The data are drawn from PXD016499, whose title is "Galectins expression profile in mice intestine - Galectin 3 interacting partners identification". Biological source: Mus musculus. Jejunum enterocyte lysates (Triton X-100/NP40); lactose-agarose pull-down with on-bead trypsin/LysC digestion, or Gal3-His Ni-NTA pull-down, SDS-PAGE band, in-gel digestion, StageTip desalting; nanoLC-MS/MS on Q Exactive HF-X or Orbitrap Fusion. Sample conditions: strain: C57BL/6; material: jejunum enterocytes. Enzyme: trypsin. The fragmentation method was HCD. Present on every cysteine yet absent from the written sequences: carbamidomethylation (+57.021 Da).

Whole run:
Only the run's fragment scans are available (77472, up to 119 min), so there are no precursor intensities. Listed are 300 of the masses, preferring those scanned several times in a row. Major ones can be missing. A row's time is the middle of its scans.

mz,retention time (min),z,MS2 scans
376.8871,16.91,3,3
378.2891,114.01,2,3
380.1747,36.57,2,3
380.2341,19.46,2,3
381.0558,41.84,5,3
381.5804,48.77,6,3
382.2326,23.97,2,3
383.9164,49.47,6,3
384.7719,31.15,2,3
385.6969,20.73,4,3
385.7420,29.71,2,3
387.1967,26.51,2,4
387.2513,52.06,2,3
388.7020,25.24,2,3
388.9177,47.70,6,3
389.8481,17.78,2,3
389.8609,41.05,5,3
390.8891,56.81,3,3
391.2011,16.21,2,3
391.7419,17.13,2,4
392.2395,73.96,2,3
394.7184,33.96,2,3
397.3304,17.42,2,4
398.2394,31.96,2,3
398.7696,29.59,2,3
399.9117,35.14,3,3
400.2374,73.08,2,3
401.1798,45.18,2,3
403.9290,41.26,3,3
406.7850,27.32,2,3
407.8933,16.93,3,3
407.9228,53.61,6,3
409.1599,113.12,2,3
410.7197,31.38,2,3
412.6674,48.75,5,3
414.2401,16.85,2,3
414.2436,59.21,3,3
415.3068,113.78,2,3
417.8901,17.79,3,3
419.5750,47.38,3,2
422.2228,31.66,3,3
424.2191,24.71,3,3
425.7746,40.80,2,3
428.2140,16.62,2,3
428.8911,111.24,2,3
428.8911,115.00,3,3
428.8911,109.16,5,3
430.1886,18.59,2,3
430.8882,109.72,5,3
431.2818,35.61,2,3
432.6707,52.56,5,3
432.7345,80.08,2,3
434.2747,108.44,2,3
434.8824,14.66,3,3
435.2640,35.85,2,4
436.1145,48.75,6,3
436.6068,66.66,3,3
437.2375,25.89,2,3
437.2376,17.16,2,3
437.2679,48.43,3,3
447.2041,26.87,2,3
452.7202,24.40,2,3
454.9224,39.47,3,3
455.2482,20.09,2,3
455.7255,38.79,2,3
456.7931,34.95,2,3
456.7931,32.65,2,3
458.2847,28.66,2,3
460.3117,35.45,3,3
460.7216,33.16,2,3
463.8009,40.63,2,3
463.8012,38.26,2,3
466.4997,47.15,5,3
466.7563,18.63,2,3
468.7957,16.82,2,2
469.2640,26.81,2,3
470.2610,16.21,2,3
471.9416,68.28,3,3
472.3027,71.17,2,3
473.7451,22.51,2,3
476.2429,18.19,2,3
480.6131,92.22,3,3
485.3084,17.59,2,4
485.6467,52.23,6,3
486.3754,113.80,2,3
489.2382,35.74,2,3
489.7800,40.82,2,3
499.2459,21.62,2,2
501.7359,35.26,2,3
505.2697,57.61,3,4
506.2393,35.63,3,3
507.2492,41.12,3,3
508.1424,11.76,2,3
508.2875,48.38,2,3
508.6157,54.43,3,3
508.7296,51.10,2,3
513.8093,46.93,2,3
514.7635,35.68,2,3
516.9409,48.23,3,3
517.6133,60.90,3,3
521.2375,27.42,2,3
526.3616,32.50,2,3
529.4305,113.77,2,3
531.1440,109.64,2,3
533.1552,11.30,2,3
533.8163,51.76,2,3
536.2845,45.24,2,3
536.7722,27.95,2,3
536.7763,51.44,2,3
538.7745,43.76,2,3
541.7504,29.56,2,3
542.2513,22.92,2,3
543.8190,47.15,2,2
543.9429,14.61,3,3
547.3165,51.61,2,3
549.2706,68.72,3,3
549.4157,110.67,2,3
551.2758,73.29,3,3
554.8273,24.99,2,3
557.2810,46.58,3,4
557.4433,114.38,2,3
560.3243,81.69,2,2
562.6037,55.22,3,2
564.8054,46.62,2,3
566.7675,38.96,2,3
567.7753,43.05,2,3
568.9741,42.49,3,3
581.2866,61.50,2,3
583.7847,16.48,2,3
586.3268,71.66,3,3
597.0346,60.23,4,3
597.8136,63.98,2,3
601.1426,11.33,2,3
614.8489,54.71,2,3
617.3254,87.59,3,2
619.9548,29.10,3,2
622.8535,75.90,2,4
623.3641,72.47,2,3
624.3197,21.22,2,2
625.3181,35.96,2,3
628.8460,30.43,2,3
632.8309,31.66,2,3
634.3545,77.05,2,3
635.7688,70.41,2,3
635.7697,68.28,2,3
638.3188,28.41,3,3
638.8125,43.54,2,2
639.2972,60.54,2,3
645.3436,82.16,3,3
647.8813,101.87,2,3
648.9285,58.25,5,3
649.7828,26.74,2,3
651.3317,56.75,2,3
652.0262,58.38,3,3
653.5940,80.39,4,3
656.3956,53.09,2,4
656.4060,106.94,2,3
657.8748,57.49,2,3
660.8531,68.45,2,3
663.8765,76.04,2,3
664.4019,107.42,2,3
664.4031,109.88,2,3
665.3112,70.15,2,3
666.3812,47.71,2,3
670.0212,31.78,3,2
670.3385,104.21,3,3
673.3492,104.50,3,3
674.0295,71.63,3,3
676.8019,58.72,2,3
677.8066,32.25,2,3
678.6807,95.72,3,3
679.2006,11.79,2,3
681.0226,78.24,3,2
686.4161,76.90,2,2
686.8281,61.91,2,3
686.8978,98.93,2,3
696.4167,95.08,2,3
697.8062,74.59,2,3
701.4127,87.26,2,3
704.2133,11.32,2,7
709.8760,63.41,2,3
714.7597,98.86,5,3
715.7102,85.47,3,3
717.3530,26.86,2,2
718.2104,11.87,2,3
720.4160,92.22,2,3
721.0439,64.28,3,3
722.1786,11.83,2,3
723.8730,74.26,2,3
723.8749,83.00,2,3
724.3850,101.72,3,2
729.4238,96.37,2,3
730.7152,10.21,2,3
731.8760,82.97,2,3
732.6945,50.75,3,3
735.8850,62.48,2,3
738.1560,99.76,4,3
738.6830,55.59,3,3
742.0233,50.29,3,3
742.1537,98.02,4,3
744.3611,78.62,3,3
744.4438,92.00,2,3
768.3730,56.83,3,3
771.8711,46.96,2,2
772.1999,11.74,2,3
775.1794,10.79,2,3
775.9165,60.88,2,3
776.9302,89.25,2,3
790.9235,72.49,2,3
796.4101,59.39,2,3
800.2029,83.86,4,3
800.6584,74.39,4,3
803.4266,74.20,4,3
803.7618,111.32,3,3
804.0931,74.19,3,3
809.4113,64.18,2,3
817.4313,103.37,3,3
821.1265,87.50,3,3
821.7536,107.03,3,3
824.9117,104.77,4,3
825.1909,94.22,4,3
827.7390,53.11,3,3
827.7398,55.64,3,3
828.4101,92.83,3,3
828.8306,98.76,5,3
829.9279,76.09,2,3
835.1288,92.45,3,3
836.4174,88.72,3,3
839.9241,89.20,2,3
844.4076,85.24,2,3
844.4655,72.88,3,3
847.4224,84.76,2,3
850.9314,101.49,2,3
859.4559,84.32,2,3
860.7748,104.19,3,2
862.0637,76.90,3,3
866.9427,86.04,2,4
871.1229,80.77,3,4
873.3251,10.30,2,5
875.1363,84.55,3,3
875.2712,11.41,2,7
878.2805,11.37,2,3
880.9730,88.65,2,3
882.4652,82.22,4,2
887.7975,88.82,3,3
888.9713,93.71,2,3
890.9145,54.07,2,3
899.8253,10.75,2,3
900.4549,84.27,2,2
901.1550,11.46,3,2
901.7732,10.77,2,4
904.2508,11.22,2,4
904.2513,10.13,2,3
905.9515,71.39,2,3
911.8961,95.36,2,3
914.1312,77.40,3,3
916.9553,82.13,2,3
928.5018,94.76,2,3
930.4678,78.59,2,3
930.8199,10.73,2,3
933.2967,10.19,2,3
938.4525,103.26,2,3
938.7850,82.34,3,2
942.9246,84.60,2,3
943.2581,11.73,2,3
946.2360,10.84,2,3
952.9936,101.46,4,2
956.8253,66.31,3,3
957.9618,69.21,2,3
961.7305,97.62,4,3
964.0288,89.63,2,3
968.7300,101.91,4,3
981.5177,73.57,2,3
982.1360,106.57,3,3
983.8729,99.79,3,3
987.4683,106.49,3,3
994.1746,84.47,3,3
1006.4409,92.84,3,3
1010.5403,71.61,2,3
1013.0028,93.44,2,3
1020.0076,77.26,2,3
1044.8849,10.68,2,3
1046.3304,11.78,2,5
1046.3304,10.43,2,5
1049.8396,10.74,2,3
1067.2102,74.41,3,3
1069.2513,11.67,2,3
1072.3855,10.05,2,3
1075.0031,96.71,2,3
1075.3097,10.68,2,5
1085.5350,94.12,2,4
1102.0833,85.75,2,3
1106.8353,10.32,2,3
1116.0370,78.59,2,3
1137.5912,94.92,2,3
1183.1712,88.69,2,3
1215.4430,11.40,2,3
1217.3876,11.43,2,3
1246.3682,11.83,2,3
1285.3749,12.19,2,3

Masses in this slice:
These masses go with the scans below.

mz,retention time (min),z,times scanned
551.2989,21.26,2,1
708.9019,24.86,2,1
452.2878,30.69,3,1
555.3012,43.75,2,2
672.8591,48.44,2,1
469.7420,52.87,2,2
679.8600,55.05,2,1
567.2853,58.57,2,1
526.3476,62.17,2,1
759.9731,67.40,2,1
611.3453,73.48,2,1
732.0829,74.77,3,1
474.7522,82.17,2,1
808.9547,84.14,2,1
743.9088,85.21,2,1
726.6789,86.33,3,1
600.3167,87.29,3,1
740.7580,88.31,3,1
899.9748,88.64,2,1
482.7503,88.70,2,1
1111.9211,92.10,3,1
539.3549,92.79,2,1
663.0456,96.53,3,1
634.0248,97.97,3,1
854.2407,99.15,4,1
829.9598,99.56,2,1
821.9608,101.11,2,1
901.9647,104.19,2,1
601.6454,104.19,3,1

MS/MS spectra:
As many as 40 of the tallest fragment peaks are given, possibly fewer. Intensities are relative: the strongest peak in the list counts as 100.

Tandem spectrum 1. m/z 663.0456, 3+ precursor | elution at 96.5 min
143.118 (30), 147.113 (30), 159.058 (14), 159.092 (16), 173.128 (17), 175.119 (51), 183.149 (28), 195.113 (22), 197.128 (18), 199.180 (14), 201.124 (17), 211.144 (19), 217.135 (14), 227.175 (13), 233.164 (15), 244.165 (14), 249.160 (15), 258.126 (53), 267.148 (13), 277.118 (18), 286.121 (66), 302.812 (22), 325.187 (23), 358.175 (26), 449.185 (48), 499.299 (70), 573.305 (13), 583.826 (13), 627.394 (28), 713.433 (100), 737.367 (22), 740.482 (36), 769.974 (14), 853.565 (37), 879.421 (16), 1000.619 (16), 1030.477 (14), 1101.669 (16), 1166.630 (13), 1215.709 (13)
Marked peaks: 713.433 is y(12)^2, 499.299 is y(4), 286.121 is b(2), 258.126 is a(2), 175.119 is y(1), 449.185 is b(3), 853.565 is y(7), 740.482 is y(6), 627.394 is y(5), 183.149 is LP-CO internal, 325.187 is PLN internal, 211.144 is LP internal, 197.128 is PV internal, 1101.669 is y(9), 1000.619 is y(8), 199.180 is LL-CO internal, 769.974 is y(13)^2, 573.305 is PLNTF internal, 227.175 is LL internal, 1215.709 is y(10)
Likeliest peptide: [+26.0157]-VCYLPLNTFLLKPVQR - fairly high

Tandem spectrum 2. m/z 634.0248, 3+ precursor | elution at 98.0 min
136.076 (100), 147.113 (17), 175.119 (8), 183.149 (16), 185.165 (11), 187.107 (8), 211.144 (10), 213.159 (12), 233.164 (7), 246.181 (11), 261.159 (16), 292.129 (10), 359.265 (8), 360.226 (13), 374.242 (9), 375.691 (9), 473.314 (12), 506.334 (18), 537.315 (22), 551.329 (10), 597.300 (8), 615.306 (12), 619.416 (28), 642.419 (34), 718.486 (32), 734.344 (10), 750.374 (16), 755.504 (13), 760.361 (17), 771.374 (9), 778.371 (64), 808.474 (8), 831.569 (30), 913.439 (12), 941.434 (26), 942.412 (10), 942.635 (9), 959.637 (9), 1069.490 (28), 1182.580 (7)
Marked peaks: 136.076 is immonium Y, 778.371 is b(6), 718.486 is y(6), 831.569 is y(7), 619.416 is y(5), 1069.490 is b(8), 941.434 is b(7), 506.334 is y(4), 147.113 is y(1), 760.361 is b(6)-H2O, 261.159 is LF internal, 750.374 is a(6), 360.226 is VLF internal, 615.306 is b(5), 913.439 is a(7), 213.159 is LV internal, 473.314 is LVLF internal, 246.181 is y(2), 185.165 is LV-CO internal, 292.129 is YQ internal, 374.242 is LFL internal, 359.265 is y(3), 597.300 is b(5)-H2O, 1182.580 is b(9), 233.164 is LF-CO internal
Likeliest peptide: EIRDTYYQLVLFLVK - high

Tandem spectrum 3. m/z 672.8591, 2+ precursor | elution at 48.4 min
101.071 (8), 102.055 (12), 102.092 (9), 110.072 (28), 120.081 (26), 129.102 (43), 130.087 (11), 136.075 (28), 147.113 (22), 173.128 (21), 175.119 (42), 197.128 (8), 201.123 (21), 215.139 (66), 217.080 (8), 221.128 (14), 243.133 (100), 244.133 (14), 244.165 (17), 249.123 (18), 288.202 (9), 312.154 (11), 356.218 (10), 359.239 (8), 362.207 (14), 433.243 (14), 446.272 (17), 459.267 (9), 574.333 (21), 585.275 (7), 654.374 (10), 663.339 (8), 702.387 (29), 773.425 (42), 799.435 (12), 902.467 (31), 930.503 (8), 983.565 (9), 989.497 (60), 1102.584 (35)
Marked peaks: 243.133 is b(2), 215.139 is a(2), 989.497 is y(9), 773.425 is y(7), 175.119 is y(1), 1102.584 is y(10), 902.467 is y(8), 702.387 is y(6), 173.128 is LS-CO internal, 574.333 is y(5), 201.123 is LS internal, 446.272 is y(4), 102.055 is immonium E, 356.218 is b(3), 288.202 is y(2), 217.080 is SE internal, 101.071 is immonium Q, 359.239 is y(3)
Likeliest peptide: LELSEAQQSALR - high

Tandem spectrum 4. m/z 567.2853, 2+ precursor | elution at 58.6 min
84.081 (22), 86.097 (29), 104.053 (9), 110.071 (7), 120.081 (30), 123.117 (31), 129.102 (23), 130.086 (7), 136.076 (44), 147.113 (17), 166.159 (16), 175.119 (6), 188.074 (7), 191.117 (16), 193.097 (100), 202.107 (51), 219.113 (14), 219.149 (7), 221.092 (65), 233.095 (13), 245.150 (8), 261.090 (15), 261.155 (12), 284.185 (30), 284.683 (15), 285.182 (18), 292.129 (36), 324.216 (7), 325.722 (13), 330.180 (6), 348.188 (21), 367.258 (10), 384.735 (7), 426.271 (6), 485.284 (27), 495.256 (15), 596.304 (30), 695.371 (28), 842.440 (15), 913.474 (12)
Marked peaks: 193.097 is a(2), 221.092 is b(2), 136.076 is immonium Y, 292.129 is b(3), 120.081 is immonium F, 596.304 is y(5), 695.371 is y(6), 129.102 is y(1)-H2O, 84.081 is immonium K-NH3, 348.188 is y(3), 147.113 is y(1), 191.117 is AF-CO internal, 495.256 is y(4), 842.440 is y(7), 219.113 is AF internal, 913.474 is y(8), 261.155 is y(2), 130.086 is y(1)-NH3, 330.180 is y(3)-H2O
Likeliest peptide: GYAFVTFSNK - high

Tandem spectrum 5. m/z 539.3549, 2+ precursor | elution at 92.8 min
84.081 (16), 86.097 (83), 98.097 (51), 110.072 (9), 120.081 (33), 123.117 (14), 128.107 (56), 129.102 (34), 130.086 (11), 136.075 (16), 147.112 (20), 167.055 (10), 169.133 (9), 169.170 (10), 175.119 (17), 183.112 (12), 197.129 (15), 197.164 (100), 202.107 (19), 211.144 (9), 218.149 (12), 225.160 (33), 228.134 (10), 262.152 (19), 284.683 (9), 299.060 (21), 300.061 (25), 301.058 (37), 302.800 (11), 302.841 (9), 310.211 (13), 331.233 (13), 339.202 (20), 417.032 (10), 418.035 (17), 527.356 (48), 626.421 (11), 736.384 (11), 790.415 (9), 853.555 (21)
Marked peaks: 197.164 is a(2), 86.097 is immonium L/I, 98.097 is a(1), 527.356 is y(5), 129.102 is y(1)-H2O, 225.160 is b(2), 853.555 is y(8), 147.112 is y(1), 339.202 is b(3), 84.081 is immonium K-NH3, 197.129 is VP internal, 310.211 is IVP internal, 331.233 is y(3), 218.149 is y(2), 626.421 is y(6), 130.086 is y(1)-NH3, 228.134 is NI internal, 169.133 is VP-CO internal
Likeliest peptide: [+26.0157]-VVNIVPVIAK - fairly high

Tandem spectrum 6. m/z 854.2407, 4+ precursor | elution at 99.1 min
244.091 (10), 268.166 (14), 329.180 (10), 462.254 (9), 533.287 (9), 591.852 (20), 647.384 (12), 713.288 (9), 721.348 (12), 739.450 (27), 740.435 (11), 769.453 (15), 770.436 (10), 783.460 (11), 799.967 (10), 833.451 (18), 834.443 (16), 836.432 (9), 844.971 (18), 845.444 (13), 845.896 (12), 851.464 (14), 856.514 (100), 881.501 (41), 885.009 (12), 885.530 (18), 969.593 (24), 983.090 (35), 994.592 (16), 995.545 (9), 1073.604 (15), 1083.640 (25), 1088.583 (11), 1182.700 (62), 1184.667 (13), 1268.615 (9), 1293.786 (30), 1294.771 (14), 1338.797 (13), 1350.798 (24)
Marked peaks: 1182.700 is y(11), 983.090 is y(19)^2, 739.450 is y(7), 591.852 is y(11)^2, 1073.604 is b(10), 268.166 is PVA internal, 1338.797 is y(13), 799.967 is y(15)^2
Likeliest peptide: VLGKYVNLEGFTQPVAVFLGVPFAKPPLGSLR - low

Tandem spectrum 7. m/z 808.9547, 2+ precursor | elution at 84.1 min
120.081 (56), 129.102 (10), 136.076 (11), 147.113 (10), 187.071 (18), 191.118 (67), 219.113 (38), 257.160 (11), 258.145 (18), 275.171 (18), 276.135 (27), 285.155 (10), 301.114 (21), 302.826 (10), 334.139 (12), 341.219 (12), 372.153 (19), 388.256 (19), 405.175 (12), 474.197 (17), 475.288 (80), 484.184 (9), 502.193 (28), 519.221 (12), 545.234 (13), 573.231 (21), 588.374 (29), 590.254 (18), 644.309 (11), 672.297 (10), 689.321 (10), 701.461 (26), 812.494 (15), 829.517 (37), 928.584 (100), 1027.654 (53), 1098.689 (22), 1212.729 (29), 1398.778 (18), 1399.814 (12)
Marked peaks: 928.584 is y(8), 475.288 is y(4), 191.118 is a(2), 120.081 is immonium F, 1027.654 is y(9), 219.113 is b(2), 829.517 is y(7), 1212.729 is y(11), 588.374 is y(5), 502.193 is b(5)-NH3, 276.135 is b(3), 701.461 is y(6), 1098.689 is y(10), 573.231 is b(6)-NH3, 301.114 is GEN internal, 388.256 is y(3), 372.153 is GENA internal, 275.171 is y(2), 258.145 is y(2)-NH3, 1398.778 is y(13), 590.254 is b(6), 187.071 is GE internal, 812.494 is y(7)-NH3, 334.139 is FGE internal, 405.175 is b(4), 519.221 is b(5), 341.219 is VQL internal, 257.160 is y(2)-H2O, 285.155 is NAV internal, 129.102 is y(1)-H2O, 689.321 is b(7), 147.113 is y(1), 672.297 is b(7)-NH3
Likeliest peptide: AFGENAVVQLISLQK - high

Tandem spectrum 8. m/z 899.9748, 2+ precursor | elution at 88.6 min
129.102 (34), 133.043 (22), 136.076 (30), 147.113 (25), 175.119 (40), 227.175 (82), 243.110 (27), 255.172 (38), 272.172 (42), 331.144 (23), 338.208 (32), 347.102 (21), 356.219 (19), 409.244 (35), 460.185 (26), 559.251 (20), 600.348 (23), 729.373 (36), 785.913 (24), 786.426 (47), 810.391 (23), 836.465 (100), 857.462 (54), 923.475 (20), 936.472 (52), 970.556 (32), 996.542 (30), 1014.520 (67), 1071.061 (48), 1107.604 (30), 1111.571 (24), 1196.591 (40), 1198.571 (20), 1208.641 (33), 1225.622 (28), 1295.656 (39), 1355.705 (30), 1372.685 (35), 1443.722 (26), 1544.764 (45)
Marked peaks: 227.175 is a(2), 1544.764 is y(14), 255.172 is b(2), 409.244 is b(4)-H2O, 1372.685 is y(12), 129.102 is y(1)-H2O, 338.208 is b(3)-H2O, 996.542 is y(9), 1225.622 is y(11), 1443.722 is y(13), 147.113 is y(1), 1111.571 is y(10), 356.219 is b(3)
Likeliest peptide: [+42.0106]-VITAFNDGLNHLDSLK - very low

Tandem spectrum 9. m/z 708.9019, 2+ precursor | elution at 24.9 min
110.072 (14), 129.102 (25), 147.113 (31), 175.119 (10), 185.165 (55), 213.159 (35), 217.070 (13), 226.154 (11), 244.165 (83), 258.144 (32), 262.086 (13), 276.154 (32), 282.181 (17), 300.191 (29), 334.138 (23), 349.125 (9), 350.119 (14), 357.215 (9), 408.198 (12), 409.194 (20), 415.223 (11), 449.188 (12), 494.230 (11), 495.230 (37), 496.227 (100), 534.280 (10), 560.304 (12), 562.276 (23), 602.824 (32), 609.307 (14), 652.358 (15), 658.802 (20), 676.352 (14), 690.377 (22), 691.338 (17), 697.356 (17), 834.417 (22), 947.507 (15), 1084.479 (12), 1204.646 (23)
Marked peaks: 244.165 is y(2), 185.165 is a(2), 213.159 is b(2), 258.144 is SGI internal, 602.824 is y(11)^2, 147.113 is y(1), 300.191 is b(3), 129.102 is y(1)-H2O, 1204.646 is y(11), 834.417 is y(7), 697.356 is y(6), 282.181 is b(3)-H2O, 652.358 is y(12)^2, 947.507 is y(8), 110.072 is immonium H, 560.304 is y(5), 226.154 is y(2)-H2O, 357.215 is b(4)
Likeliest peptide: IVSGIIHHTQSPK - high

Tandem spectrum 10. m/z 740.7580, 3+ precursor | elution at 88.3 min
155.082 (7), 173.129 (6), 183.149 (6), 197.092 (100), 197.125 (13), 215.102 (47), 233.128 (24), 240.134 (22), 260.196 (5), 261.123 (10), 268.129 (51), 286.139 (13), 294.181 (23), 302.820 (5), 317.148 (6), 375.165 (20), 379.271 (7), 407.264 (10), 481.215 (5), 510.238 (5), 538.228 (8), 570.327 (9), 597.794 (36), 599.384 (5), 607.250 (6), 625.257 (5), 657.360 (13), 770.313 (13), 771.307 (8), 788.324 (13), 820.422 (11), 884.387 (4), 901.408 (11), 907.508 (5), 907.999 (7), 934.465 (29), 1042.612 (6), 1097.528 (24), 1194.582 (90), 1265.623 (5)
Marked peaks: 294.181 is b(3), 197.125 is b(2), 407.264 is b(4), 907.999 is b(17)-NH3^2, 379.271 is a(4), 1042.612 is y(9), 599.384 is y(5), 907.508 is y(16)^2
Likeliest peptide: [+26.0157]-IGPILDNSTLQSEVKPILEK - very low

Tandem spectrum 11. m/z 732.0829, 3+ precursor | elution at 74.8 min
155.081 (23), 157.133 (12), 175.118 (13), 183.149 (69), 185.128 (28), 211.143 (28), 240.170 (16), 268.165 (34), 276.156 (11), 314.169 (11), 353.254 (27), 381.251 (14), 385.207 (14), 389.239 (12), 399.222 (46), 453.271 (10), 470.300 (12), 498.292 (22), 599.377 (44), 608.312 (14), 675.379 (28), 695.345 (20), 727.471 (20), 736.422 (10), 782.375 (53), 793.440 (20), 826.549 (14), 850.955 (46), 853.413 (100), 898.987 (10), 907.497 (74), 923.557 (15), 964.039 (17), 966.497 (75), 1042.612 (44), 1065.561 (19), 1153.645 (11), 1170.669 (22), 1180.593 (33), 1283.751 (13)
Marked peaks: 907.497 is y(16)^2, 850.955 is y(15)^2, 1042.612 is y(9), 599.377 is y(5), 268.165 is b(3), 675.379 is y(18)^3, 353.254 is a(4), 1170.669 is y(10), 727.471 is y(6), 793.440 is y(14)^2, 964.039 is y(17)^2, 240.170 is a(3), 826.549 is y(7), 381.251 is b(4), 1283.751 is y(11), 389.239 is y(3), 1153.645 is y(10)-NH3, 276.156 is y(2), 736.422 is y(13)^2, 453.271 is PILE internal, 898.987 is y(16)-NH3^2
Likeliest peptide: IGPILDNSTLQSEVKPILEK - high
Likely co-fragmented peptide: LAVDVIASSFGQTR/2 at m/z 732.40, with 175.118 is y(1), 185.128 is b(2), 399.222 is b(4), 498.292 is b(5), 608.312 is y(5), 695.345 is y(6), 782.375 is y(7), 853.413 is y(8), 966.497 is y(9), 1065.561 is y(10), 1180.593 is y(11)

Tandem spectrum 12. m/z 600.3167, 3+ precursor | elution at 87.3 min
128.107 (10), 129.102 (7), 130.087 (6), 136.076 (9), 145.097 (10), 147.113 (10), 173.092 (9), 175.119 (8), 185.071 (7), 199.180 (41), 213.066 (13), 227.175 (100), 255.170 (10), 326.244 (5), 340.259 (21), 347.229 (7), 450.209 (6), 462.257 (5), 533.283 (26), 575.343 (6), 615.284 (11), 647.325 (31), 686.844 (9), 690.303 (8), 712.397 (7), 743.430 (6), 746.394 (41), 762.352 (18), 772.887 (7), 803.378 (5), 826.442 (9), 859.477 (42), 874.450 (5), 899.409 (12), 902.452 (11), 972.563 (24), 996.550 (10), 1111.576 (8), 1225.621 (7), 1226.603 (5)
Marked peaks: 227.175 is a(2), 255.170 is b(2), 996.550 is y(9), 147.113 is y(1), 826.442 is y(7), 686.844 is y(12)^2, 1111.576 is y(10), 347.229 is y(3), 1225.621 is y(11), 129.102 is y(1)-H2O, 772.887 is y(14)^2, 712.397 is y(6), 575.343 is y(5), 130.087 is y(1)-NH3, 462.257 is y(4)
Likeliest peptide: [+42.0106]-VITAFNDGLNHLDSLK - fairly high

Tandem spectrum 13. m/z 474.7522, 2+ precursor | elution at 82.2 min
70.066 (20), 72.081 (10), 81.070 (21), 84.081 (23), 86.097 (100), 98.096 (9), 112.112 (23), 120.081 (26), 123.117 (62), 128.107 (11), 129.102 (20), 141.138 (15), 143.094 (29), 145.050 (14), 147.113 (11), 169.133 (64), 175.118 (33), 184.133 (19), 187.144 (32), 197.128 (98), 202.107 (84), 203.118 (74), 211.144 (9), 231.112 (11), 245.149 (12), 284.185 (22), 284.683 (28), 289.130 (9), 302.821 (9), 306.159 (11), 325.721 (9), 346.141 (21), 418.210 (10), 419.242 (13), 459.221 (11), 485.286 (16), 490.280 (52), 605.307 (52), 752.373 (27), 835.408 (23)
Marked peaks: no ion series assigned
Likeliest peptide: no peptide assigned

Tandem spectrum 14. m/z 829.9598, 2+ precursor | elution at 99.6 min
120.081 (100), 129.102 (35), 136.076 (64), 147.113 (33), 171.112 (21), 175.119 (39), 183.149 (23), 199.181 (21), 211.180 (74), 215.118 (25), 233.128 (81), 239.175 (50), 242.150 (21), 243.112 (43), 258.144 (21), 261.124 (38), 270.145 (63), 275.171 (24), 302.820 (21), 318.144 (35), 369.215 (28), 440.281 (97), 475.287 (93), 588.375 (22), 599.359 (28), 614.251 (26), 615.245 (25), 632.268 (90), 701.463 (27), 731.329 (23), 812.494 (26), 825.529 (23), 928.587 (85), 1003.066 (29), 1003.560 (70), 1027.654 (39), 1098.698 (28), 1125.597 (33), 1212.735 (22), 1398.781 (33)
Relative to scan 7, the neutral mass is about 42.01 Da heavier. The peaks in common include that scan's y(4), y(5), y(6), y(8), y(9), y(10), y(11) and y(13). Moved by the same mass: that scan's b(2) to 261.124, b(3) to 318.144, b(6) to 632.268, b(7) to 731.329.
Marked peaks: 120.081 is immonium F, 475.287 is y(4), 632.268 is b(6), 928.587 is y(8), 233.128 is a(2), 243.112 is b(2)-H2O, 1027.654 is y(9), 261.124 is b(2), 318.144 is b(3), 129.102 is y(1)-H2O, 147.113 is y(1), 1398.781 is y(13), 1098.698 is y(10), 701.463 is y(6), 812.494 is y(7)-NH3, 614.251 is b(6)-H2O, 615.245 is b(6)-NH3, 275.171 is y(2), 731.329 is b(7), 588.375 is y(5), 1212.735 is y(11), 258.144 is y(2)-NH3, 242.150 is QL internal, 171.112 is AV internal
Likeliest peptide: [+42.0106]-AFGENAVVQLISLQK - medium

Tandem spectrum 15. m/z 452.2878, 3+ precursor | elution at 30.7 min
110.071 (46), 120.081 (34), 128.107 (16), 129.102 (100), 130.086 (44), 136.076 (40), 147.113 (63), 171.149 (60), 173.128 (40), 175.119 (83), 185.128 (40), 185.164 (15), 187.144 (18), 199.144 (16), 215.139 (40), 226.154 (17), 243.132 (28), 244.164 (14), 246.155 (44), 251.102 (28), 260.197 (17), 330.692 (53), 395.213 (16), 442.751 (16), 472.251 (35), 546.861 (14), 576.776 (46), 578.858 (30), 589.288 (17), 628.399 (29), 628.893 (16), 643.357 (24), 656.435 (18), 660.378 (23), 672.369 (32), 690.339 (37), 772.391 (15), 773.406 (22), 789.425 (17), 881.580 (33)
Marked peaks: 129.102 is y(1)-H2O, 147.113 is y(1), 171.149 is a(2), 130.086 is y(1)-NH3, 215.139 is y(4)-NH3^2, 881.580 is y(8), 578.858 is y(10)^2, 628.399 is y(11)^2, 656.435 is y(6), 260.197 is y(2), 199.144 is b(2), 546.861 is y(10)-CH4SO^2
Likeliest peptide: VVM[+15.9949]KPKPLSVLK - high

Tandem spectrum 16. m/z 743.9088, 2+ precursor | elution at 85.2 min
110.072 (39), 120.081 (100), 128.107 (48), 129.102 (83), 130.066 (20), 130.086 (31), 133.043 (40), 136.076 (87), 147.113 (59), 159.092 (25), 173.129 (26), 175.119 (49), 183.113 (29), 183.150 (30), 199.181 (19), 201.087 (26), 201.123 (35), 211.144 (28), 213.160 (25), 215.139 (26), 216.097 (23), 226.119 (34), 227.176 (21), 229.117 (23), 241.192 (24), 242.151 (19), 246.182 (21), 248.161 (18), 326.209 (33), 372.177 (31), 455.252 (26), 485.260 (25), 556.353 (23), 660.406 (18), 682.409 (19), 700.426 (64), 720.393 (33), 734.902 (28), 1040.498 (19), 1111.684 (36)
Marked peaks: 129.102 is y(1)-H2O, 147.113 is y(1), 133.043 is immonium C(cam), 1111.684 is y(9), 130.086 is y(1)-NH3, 734.902 is precursor-H2O^2, 159.092 is immonium W, 216.097 is b(2), 556.353 is y(9)^2, 248.161 is y(2), 660.406 is y(5)
Likeliest peptide: QSCPQLLWLLTK - fairly high

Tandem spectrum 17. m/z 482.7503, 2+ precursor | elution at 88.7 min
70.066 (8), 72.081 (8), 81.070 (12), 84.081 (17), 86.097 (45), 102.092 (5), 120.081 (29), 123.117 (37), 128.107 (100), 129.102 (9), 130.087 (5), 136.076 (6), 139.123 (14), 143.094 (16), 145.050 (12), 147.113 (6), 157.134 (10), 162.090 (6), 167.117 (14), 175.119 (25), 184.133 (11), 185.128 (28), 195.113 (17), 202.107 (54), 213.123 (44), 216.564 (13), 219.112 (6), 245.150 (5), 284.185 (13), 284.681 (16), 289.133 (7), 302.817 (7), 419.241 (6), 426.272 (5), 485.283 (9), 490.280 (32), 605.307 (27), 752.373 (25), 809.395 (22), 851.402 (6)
Marked peaks: 128.107 is a(1), 86.097 is immonium L/I, 213.123 is b(2), 490.280 is y(4), 120.081 is immonium F, 185.128 is a(2), 605.307 is y(5), 752.373 is y(6), 175.119 is y(1), 809.395 is y(7), 195.113 is b(2)-H2O, 289.133 is y(2)-NH3, 419.241 is y(3)
Likeliest peptide: [+42.0106]-IGFDAIMR - fairly high

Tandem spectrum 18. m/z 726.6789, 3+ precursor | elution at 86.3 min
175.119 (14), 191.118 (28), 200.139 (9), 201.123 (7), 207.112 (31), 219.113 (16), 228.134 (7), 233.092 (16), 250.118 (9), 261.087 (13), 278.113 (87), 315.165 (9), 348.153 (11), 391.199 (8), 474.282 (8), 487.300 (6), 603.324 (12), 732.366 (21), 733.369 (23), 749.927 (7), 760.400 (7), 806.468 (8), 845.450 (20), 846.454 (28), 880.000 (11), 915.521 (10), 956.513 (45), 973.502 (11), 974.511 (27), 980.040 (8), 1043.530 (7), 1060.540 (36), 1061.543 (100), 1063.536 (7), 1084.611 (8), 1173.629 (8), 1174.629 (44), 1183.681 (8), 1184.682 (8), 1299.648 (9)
Marked peaks: 207.112 is a(2)
Likeliest peptide: SFCYYLHDLQVDFLTEK - low
Likely co-fragmented peptide: AFEAFLSNIVKPVASDIQAR/3 at m/z 726.06, with 175.119 is y(1), 219.113 is b(2), 348.153 is b(3), 487.300 is y(4), 760.400 is y(7), 956.513 is y(9), 1084.611 is y(10), 1183.681 is y(11)

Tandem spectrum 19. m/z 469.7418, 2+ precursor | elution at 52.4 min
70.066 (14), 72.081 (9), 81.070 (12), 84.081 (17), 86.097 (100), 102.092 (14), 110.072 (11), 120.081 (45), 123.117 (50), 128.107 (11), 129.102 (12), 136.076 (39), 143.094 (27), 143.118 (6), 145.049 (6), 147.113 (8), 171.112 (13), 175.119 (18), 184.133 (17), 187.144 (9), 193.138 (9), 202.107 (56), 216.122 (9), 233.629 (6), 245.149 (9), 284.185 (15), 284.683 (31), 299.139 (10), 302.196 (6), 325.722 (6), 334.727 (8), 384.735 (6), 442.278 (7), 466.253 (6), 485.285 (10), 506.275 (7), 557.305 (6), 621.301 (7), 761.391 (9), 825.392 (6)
Marked peaks: 86.097 is immonium L/I, 120.081 is immonium F, 175.119 is y(1), 171.112 is b(2), 761.391 is y(7)-CH4SO, 442.278 is y(4)-CH4SO, 621.301 is y(5), 506.275 is y(4), 143.118 is a(2), 557.305 is y(5)-CH4SO, 825.392 is y(7)
Likeliest peptide: IGFDAIM[+15.9949]R - fairly high

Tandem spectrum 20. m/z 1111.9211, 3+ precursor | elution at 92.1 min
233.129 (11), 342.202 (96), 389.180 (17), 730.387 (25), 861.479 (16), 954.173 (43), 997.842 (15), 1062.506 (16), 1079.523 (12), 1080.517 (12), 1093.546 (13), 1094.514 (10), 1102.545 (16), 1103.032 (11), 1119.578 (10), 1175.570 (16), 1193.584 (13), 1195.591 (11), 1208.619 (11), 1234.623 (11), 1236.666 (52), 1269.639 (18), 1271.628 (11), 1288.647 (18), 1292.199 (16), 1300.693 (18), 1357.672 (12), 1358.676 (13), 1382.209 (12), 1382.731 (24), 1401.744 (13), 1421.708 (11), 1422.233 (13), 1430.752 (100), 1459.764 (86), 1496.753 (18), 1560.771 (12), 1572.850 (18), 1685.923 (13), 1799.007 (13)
Marked peaks: 1430.752 is y(26)^2, 342.202 is b(3), 1459.764 is y(13), 1236.666 is y(23)^2, 730.387 is y(13)^2, 1572.850 is y(14), 1300.693 is y(24)^2, 389.180 is PYQ internal, 1102.545 is y(10)-NH3, 1292.199 is y(24)-NH3^2, 1685.923 is y(15), 1799.007 is y(16), 1422.233 is y(26)-NH3^2, 1382.209 is y(25)^2, 1560.771 is y(28)^2, 1234.623 is y(11), 1119.578 is y(10)
Likeliest peptide: VLEMPYQGGELSMVILLPKDIEDESTGLKK with an M+1 precursor - fairly high

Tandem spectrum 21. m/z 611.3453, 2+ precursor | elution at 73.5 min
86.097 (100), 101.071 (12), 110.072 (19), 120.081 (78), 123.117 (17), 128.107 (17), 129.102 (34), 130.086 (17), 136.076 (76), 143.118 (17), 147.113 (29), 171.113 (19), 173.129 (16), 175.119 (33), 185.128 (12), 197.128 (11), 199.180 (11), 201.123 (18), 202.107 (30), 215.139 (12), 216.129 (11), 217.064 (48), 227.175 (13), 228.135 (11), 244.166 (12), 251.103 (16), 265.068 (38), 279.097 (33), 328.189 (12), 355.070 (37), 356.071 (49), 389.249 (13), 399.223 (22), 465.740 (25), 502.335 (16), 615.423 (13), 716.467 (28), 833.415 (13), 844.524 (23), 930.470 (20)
Marked peaks: 86.097 is immonium L/I, 136.076 is immonium Y, 279.097 is b(2), 175.119 is y(1), 716.467 is y(6), 844.524 is y(7), 502.335 is y(4), 251.103 is a(2), 615.423 is y(5), 389.249 is y(3), 101.071 is immonium Q
Likeliest peptide: YDVQTLLLTR - high

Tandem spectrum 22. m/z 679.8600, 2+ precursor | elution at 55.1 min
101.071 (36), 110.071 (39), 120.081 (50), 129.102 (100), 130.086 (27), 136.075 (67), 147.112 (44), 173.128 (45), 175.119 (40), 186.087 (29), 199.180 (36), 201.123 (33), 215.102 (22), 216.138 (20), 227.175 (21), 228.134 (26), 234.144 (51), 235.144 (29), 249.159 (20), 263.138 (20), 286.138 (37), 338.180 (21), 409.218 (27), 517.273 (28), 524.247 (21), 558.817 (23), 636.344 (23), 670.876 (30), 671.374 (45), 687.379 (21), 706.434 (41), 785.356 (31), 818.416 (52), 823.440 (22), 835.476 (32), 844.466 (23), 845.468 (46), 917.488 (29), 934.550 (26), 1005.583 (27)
Marked peaks: 818.416 is y(8), 175.119 is y(1), 101.071 is immonium Q, 917.488 is y(9), 517.273 is y(5), 215.102 is b(2), 687.379 is y(7)
Likeliest peptide: VDVQVMAVGSTPR - fairly high
Likely co-fragmented peptide: GQLSHIPSDCSANFDFSR/3 at m/z 679.97, with 186.087 is b(2), 409.218 is y(3), 524.247 is y(4), 636.344 is b(6), 785.356 is y(6)

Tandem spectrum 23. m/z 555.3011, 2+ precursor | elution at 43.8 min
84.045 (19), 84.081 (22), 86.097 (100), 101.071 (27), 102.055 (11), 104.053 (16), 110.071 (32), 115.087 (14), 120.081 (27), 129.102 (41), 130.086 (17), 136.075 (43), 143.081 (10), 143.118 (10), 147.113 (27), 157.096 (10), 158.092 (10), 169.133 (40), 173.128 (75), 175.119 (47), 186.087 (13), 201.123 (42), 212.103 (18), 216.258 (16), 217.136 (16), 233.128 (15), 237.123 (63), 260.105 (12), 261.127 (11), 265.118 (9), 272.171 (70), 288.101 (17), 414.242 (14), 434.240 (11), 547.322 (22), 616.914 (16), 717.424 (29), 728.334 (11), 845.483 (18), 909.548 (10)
Marked peaks: 86.097 is immonium L/I, 237.123 is a(2), 175.119 is y(1), 136.075 is immonium Y, 717.424 is y(7), 101.071 is immonium Q, 547.322 is y(5), 84.045 is immonium Q-NH3, 845.483 is y(8), 414.242 is y(8)-H2O^2, 434.240 is y(4), 158.092 is y(1)-NH3, 265.118 is b(2)
Likeliest peptide: TYQGILTASR - high

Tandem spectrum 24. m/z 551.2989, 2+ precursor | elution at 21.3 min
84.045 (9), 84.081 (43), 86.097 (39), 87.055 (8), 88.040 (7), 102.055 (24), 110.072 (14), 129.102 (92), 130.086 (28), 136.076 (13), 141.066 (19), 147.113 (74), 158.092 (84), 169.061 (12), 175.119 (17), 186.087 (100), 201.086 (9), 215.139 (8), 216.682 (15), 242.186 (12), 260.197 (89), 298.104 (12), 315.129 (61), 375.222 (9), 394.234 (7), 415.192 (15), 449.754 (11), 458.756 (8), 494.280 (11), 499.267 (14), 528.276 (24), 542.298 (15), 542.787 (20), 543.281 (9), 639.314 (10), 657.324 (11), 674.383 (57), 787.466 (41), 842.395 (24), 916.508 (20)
Marked peaks: 186.087 is b(2), 129.102 is y(1)-H2O, 260.197 is y(2), 158.092 is a(2), 147.113 is y(1), 315.129 is b(3), 674.383 is y(6), 84.081 is immonium K-NH3, 787.466 is y(7), 86.097 is immonium L/I, 130.086 is y(1)-NH3, 842.395 is b(8), 102.055 is immonium E, 542.787 is precursor-NH3^2, 916.508 is y(8), 415.192 is GNKD internal, 542.298 is precursor-H2O^2, 298.104 is b(3)-NH3, 242.186 is y(2)-H2O, 169.061 is b(2)-NH3, 494.280 is y(9)^2, 449.754 is y(8)-H2O^2, 201.086 is AE internal, 84.045 is immonium E-H2O, 375.222 is y(3), 458.756 is y(8)^2, 87.055 is a(1), 394.234 is y(7)^2, 88.040 is immonium D
Likeliest peptide: NAEIGNKDIK - high

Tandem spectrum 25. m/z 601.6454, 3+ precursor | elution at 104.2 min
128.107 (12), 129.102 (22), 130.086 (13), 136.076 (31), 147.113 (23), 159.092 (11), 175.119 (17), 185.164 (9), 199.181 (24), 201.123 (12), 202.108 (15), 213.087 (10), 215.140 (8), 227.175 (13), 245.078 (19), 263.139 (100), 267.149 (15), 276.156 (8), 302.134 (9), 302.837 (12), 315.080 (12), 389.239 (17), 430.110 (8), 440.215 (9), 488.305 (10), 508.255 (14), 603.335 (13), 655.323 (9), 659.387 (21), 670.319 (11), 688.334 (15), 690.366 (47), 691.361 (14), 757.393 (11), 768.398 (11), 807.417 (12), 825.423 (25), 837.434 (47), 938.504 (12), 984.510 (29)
Marked peaks: 837.434 is y(7), 690.366 is y(6), 984.510 is y(8), 147.113 is y(1), 129.102 is y(1)-H2O, 389.239 is y(3), 688.334 is b(6)-H2O, 130.086 is y(1)-NH3, 603.335 is y(5), 213.087 is b(2)-NH3, 488.305 is y(4), 440.215 is b(4)-H2O, 302.134 is SDV internal, 276.156 is y(2)
Likeliest peptide: QTEVFTLFFSDVLEK - high

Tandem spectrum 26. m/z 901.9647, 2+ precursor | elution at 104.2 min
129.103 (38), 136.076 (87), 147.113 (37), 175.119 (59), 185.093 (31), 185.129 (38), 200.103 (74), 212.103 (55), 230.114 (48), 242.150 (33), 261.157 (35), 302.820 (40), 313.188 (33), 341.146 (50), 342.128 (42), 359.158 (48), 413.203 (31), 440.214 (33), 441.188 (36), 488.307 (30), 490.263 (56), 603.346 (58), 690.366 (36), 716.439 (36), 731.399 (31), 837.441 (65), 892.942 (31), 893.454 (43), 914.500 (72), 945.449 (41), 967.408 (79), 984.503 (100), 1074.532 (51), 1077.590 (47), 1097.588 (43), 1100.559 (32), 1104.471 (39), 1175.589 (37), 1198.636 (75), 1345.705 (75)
Same neutral mass as scan 25, in a different charge state and at about the same time. Shared peaks include scan 25's y(1), y(4), y(6), y(7) and y(8).
Marked peaks: 984.503 is y(8), 1198.636 is y(10), 1345.705 is y(11), 837.441 is y(7), 212.103 is b(2)-H2O, 341.146 is b(3)-H2O, 359.158 is b(3), 230.114 is b(2), 893.454 is precursor-NH3^2, 1097.588 is y(9), 342.128 is b(3)-NH3, 129.103 is y(1)-H2O, 147.113 is y(1), 690.366 is y(6), 261.157 is LF internal, 440.214 is b(4)-H2O, 488.307 is y(4)
Likeliest peptide: QTEVFTLFFSDVLEK - high

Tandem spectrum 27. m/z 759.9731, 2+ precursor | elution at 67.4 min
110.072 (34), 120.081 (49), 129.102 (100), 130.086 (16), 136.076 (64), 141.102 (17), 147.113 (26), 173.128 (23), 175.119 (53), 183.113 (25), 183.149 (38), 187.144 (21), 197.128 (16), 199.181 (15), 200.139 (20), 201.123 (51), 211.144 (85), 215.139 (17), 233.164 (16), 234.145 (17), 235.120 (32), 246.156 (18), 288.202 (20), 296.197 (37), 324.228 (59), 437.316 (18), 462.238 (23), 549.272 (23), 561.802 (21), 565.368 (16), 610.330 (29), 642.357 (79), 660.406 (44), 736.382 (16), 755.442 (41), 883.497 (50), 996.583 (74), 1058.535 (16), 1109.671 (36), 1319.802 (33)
Marked peaks: 642.357 is y(6), 996.583 is y(9), 324.228 is PLI internal, 175.119 is y(1), 883.497 is y(8), 660.406 is y(12)^2, 755.442 is y(7), 1109.671 is y(10), 1319.802 is y(12), 183.113 is b(2)-NH3, 200.139 is b(2), 246.156 is y(2), 565.368 is PLILQ internal
Likeliest peptide: AKPLILQLPIGEAR - high

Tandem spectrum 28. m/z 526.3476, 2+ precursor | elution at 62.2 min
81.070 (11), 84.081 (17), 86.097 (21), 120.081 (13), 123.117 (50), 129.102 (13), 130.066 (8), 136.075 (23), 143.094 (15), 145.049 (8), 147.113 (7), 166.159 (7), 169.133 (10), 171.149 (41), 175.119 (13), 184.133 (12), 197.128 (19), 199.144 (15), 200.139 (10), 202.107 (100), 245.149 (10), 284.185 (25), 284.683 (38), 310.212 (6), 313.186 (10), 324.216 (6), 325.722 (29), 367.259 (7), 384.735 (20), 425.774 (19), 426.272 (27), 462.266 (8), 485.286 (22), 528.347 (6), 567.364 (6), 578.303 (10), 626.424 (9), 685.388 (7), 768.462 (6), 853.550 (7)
Relative to scan 5, the neutral mass is about 26.01 Da lighter. Shared peaks include that scan's y(1), y(6) and y(8). Moved by the same mass: that scan's b(2) to 199.144, b(3) to 313.186.
Marked peaks: 171.149 is a(2), 426.272 is b(4), 86.097 is immonium L/I, 84.081 is immonium K-NH3, 199.144 is b(2), 129.102 is y(1)-H2O, 313.186 is b(3), 200.139 is y(2)-H2O, 626.424 is y(6), 147.113 is y(1), 853.550 is y(8)
Likeliest peptide: VVNIVPVIAK - fairly high

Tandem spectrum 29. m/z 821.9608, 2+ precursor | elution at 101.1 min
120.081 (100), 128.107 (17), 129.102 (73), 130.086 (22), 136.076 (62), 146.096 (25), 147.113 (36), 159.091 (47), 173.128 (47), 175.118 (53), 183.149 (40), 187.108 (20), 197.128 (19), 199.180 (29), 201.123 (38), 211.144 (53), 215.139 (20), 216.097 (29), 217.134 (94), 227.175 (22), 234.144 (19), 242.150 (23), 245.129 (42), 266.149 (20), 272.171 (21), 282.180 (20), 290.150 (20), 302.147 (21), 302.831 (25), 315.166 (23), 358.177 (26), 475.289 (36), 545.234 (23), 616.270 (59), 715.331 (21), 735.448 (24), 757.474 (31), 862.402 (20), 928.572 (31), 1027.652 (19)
Against scan 7, this peptide measures about 26.01 Da heavier. Shared peaks include scan 7's y(1), y(4), y(8) and y(9). Moved by the same mass: that scan's b(2) to 245.129, b(3) to 302.147, b(5) to 545.234, b(6) to 616.270, b(7) to 715.331.
Marked peaks: 120.081 is immonium F, 217.134 is a(2), 129.102 is y(1)-H2O, 616.270 is b(6), 245.129 is b(2), 475.289 is y(4), 147.113 is y(1), 928.572 is y(8), 545.234 is b(5), 130.086 is y(1)-NH3, 302.147 is b(3), 715.331 is b(7), 1027.652 is y(9)
Likeliest peptide: [+26.0157]-AFGENAVVQLISLQK - fairly high

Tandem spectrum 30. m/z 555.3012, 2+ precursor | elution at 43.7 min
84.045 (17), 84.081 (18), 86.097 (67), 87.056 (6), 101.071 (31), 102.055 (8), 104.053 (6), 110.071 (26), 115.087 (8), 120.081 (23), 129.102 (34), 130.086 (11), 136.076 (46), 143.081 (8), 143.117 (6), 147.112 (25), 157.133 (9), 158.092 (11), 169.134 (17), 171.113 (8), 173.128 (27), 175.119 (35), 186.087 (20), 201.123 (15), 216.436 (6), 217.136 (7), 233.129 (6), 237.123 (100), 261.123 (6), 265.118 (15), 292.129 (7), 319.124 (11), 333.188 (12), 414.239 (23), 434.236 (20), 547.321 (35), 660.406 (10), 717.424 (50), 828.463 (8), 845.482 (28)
Same precursor as scan 23 and at about the same time. Recurring here: that scan's b(2), y(1), y(4), y(5), y(7) and y(8).
Marked peaks: 237.123 is a(2), 86.097 is immonium L/I, 717.424 is y(7), 136.076 is immonium Y, 547.321 is y(5), 175.119 is y(1), 101.071 is immonium Q, 845.482 is y(8), 414.239 is y(8)-H2O^2, 186.087 is QG internal, 434.236 is y(4), 84.045 is immonium Q-NH3, 265.118 is b(2), 333.188 is y(3), 158.092 is y(1)-NH3, 660.406 is y(6), 828.463 is y(8)-NH3, 171.113 is GI internal, 292.129 is YQ internal, 143.117 is GI-CO internal
Likeliest peptide: TYQGILTASR - high

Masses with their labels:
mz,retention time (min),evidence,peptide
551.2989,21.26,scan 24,NAEIGNKDIK
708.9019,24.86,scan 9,IVSGIIHHTQSPK
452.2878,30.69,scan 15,VVM[+15.9949]KPKPLSVLK
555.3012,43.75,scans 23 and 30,TYQGILTASR
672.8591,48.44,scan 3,LELSEAQQSALR
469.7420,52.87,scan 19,IGFDAIM[+15.9949]R
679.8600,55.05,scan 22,VDVQVMAVGSTPR
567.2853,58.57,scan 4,GYAFVTFSNK
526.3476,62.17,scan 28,VVNIVPVIAK
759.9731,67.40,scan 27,AKPLILQLPIGEAR
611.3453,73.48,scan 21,YDVQTLLLTR
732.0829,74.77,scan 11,IGPILDNSTLQSEVKPILEK
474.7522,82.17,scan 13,unlabelled
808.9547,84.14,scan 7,AFGENAVVQLISLQK
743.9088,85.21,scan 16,QSCPQLLWLLTK
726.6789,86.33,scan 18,SFCYYLHDLQVDFLTEK (uncertain)
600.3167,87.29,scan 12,[+42.0106]-VITAFNDGLNHLDSLK
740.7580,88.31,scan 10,[+26.0157]-IGPILDNSTLQSEVKPILEK (only a guess)
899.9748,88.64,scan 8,[+42.0106]-VITAFNDGLNHLDSLK (only a guess)
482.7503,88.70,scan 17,[+42.0106]-IGFDAIMR
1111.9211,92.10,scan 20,VLEMPYQGGELSMVILLPKDIEDESTGLKK with an M+1 precursor
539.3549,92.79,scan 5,[+26.0157]-VVNIVPVIAK
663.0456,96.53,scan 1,[+26.0157]-VCYLPLNTFLLKPVQR
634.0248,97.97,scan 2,EIRDTYYQLVLFLVK
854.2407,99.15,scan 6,VLGKYVNLEGFTQPVAVFLGVPFAKPPLGSLR (uncertain)
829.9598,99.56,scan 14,[+42.0106]-AFGENAVVQLISLQK (uncertain)
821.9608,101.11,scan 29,[+26.0157]-AFGENAVVQLISLQK
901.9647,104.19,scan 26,QTEVFTLFFSDVLEK
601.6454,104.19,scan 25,QTEVFTLFFSDVLEK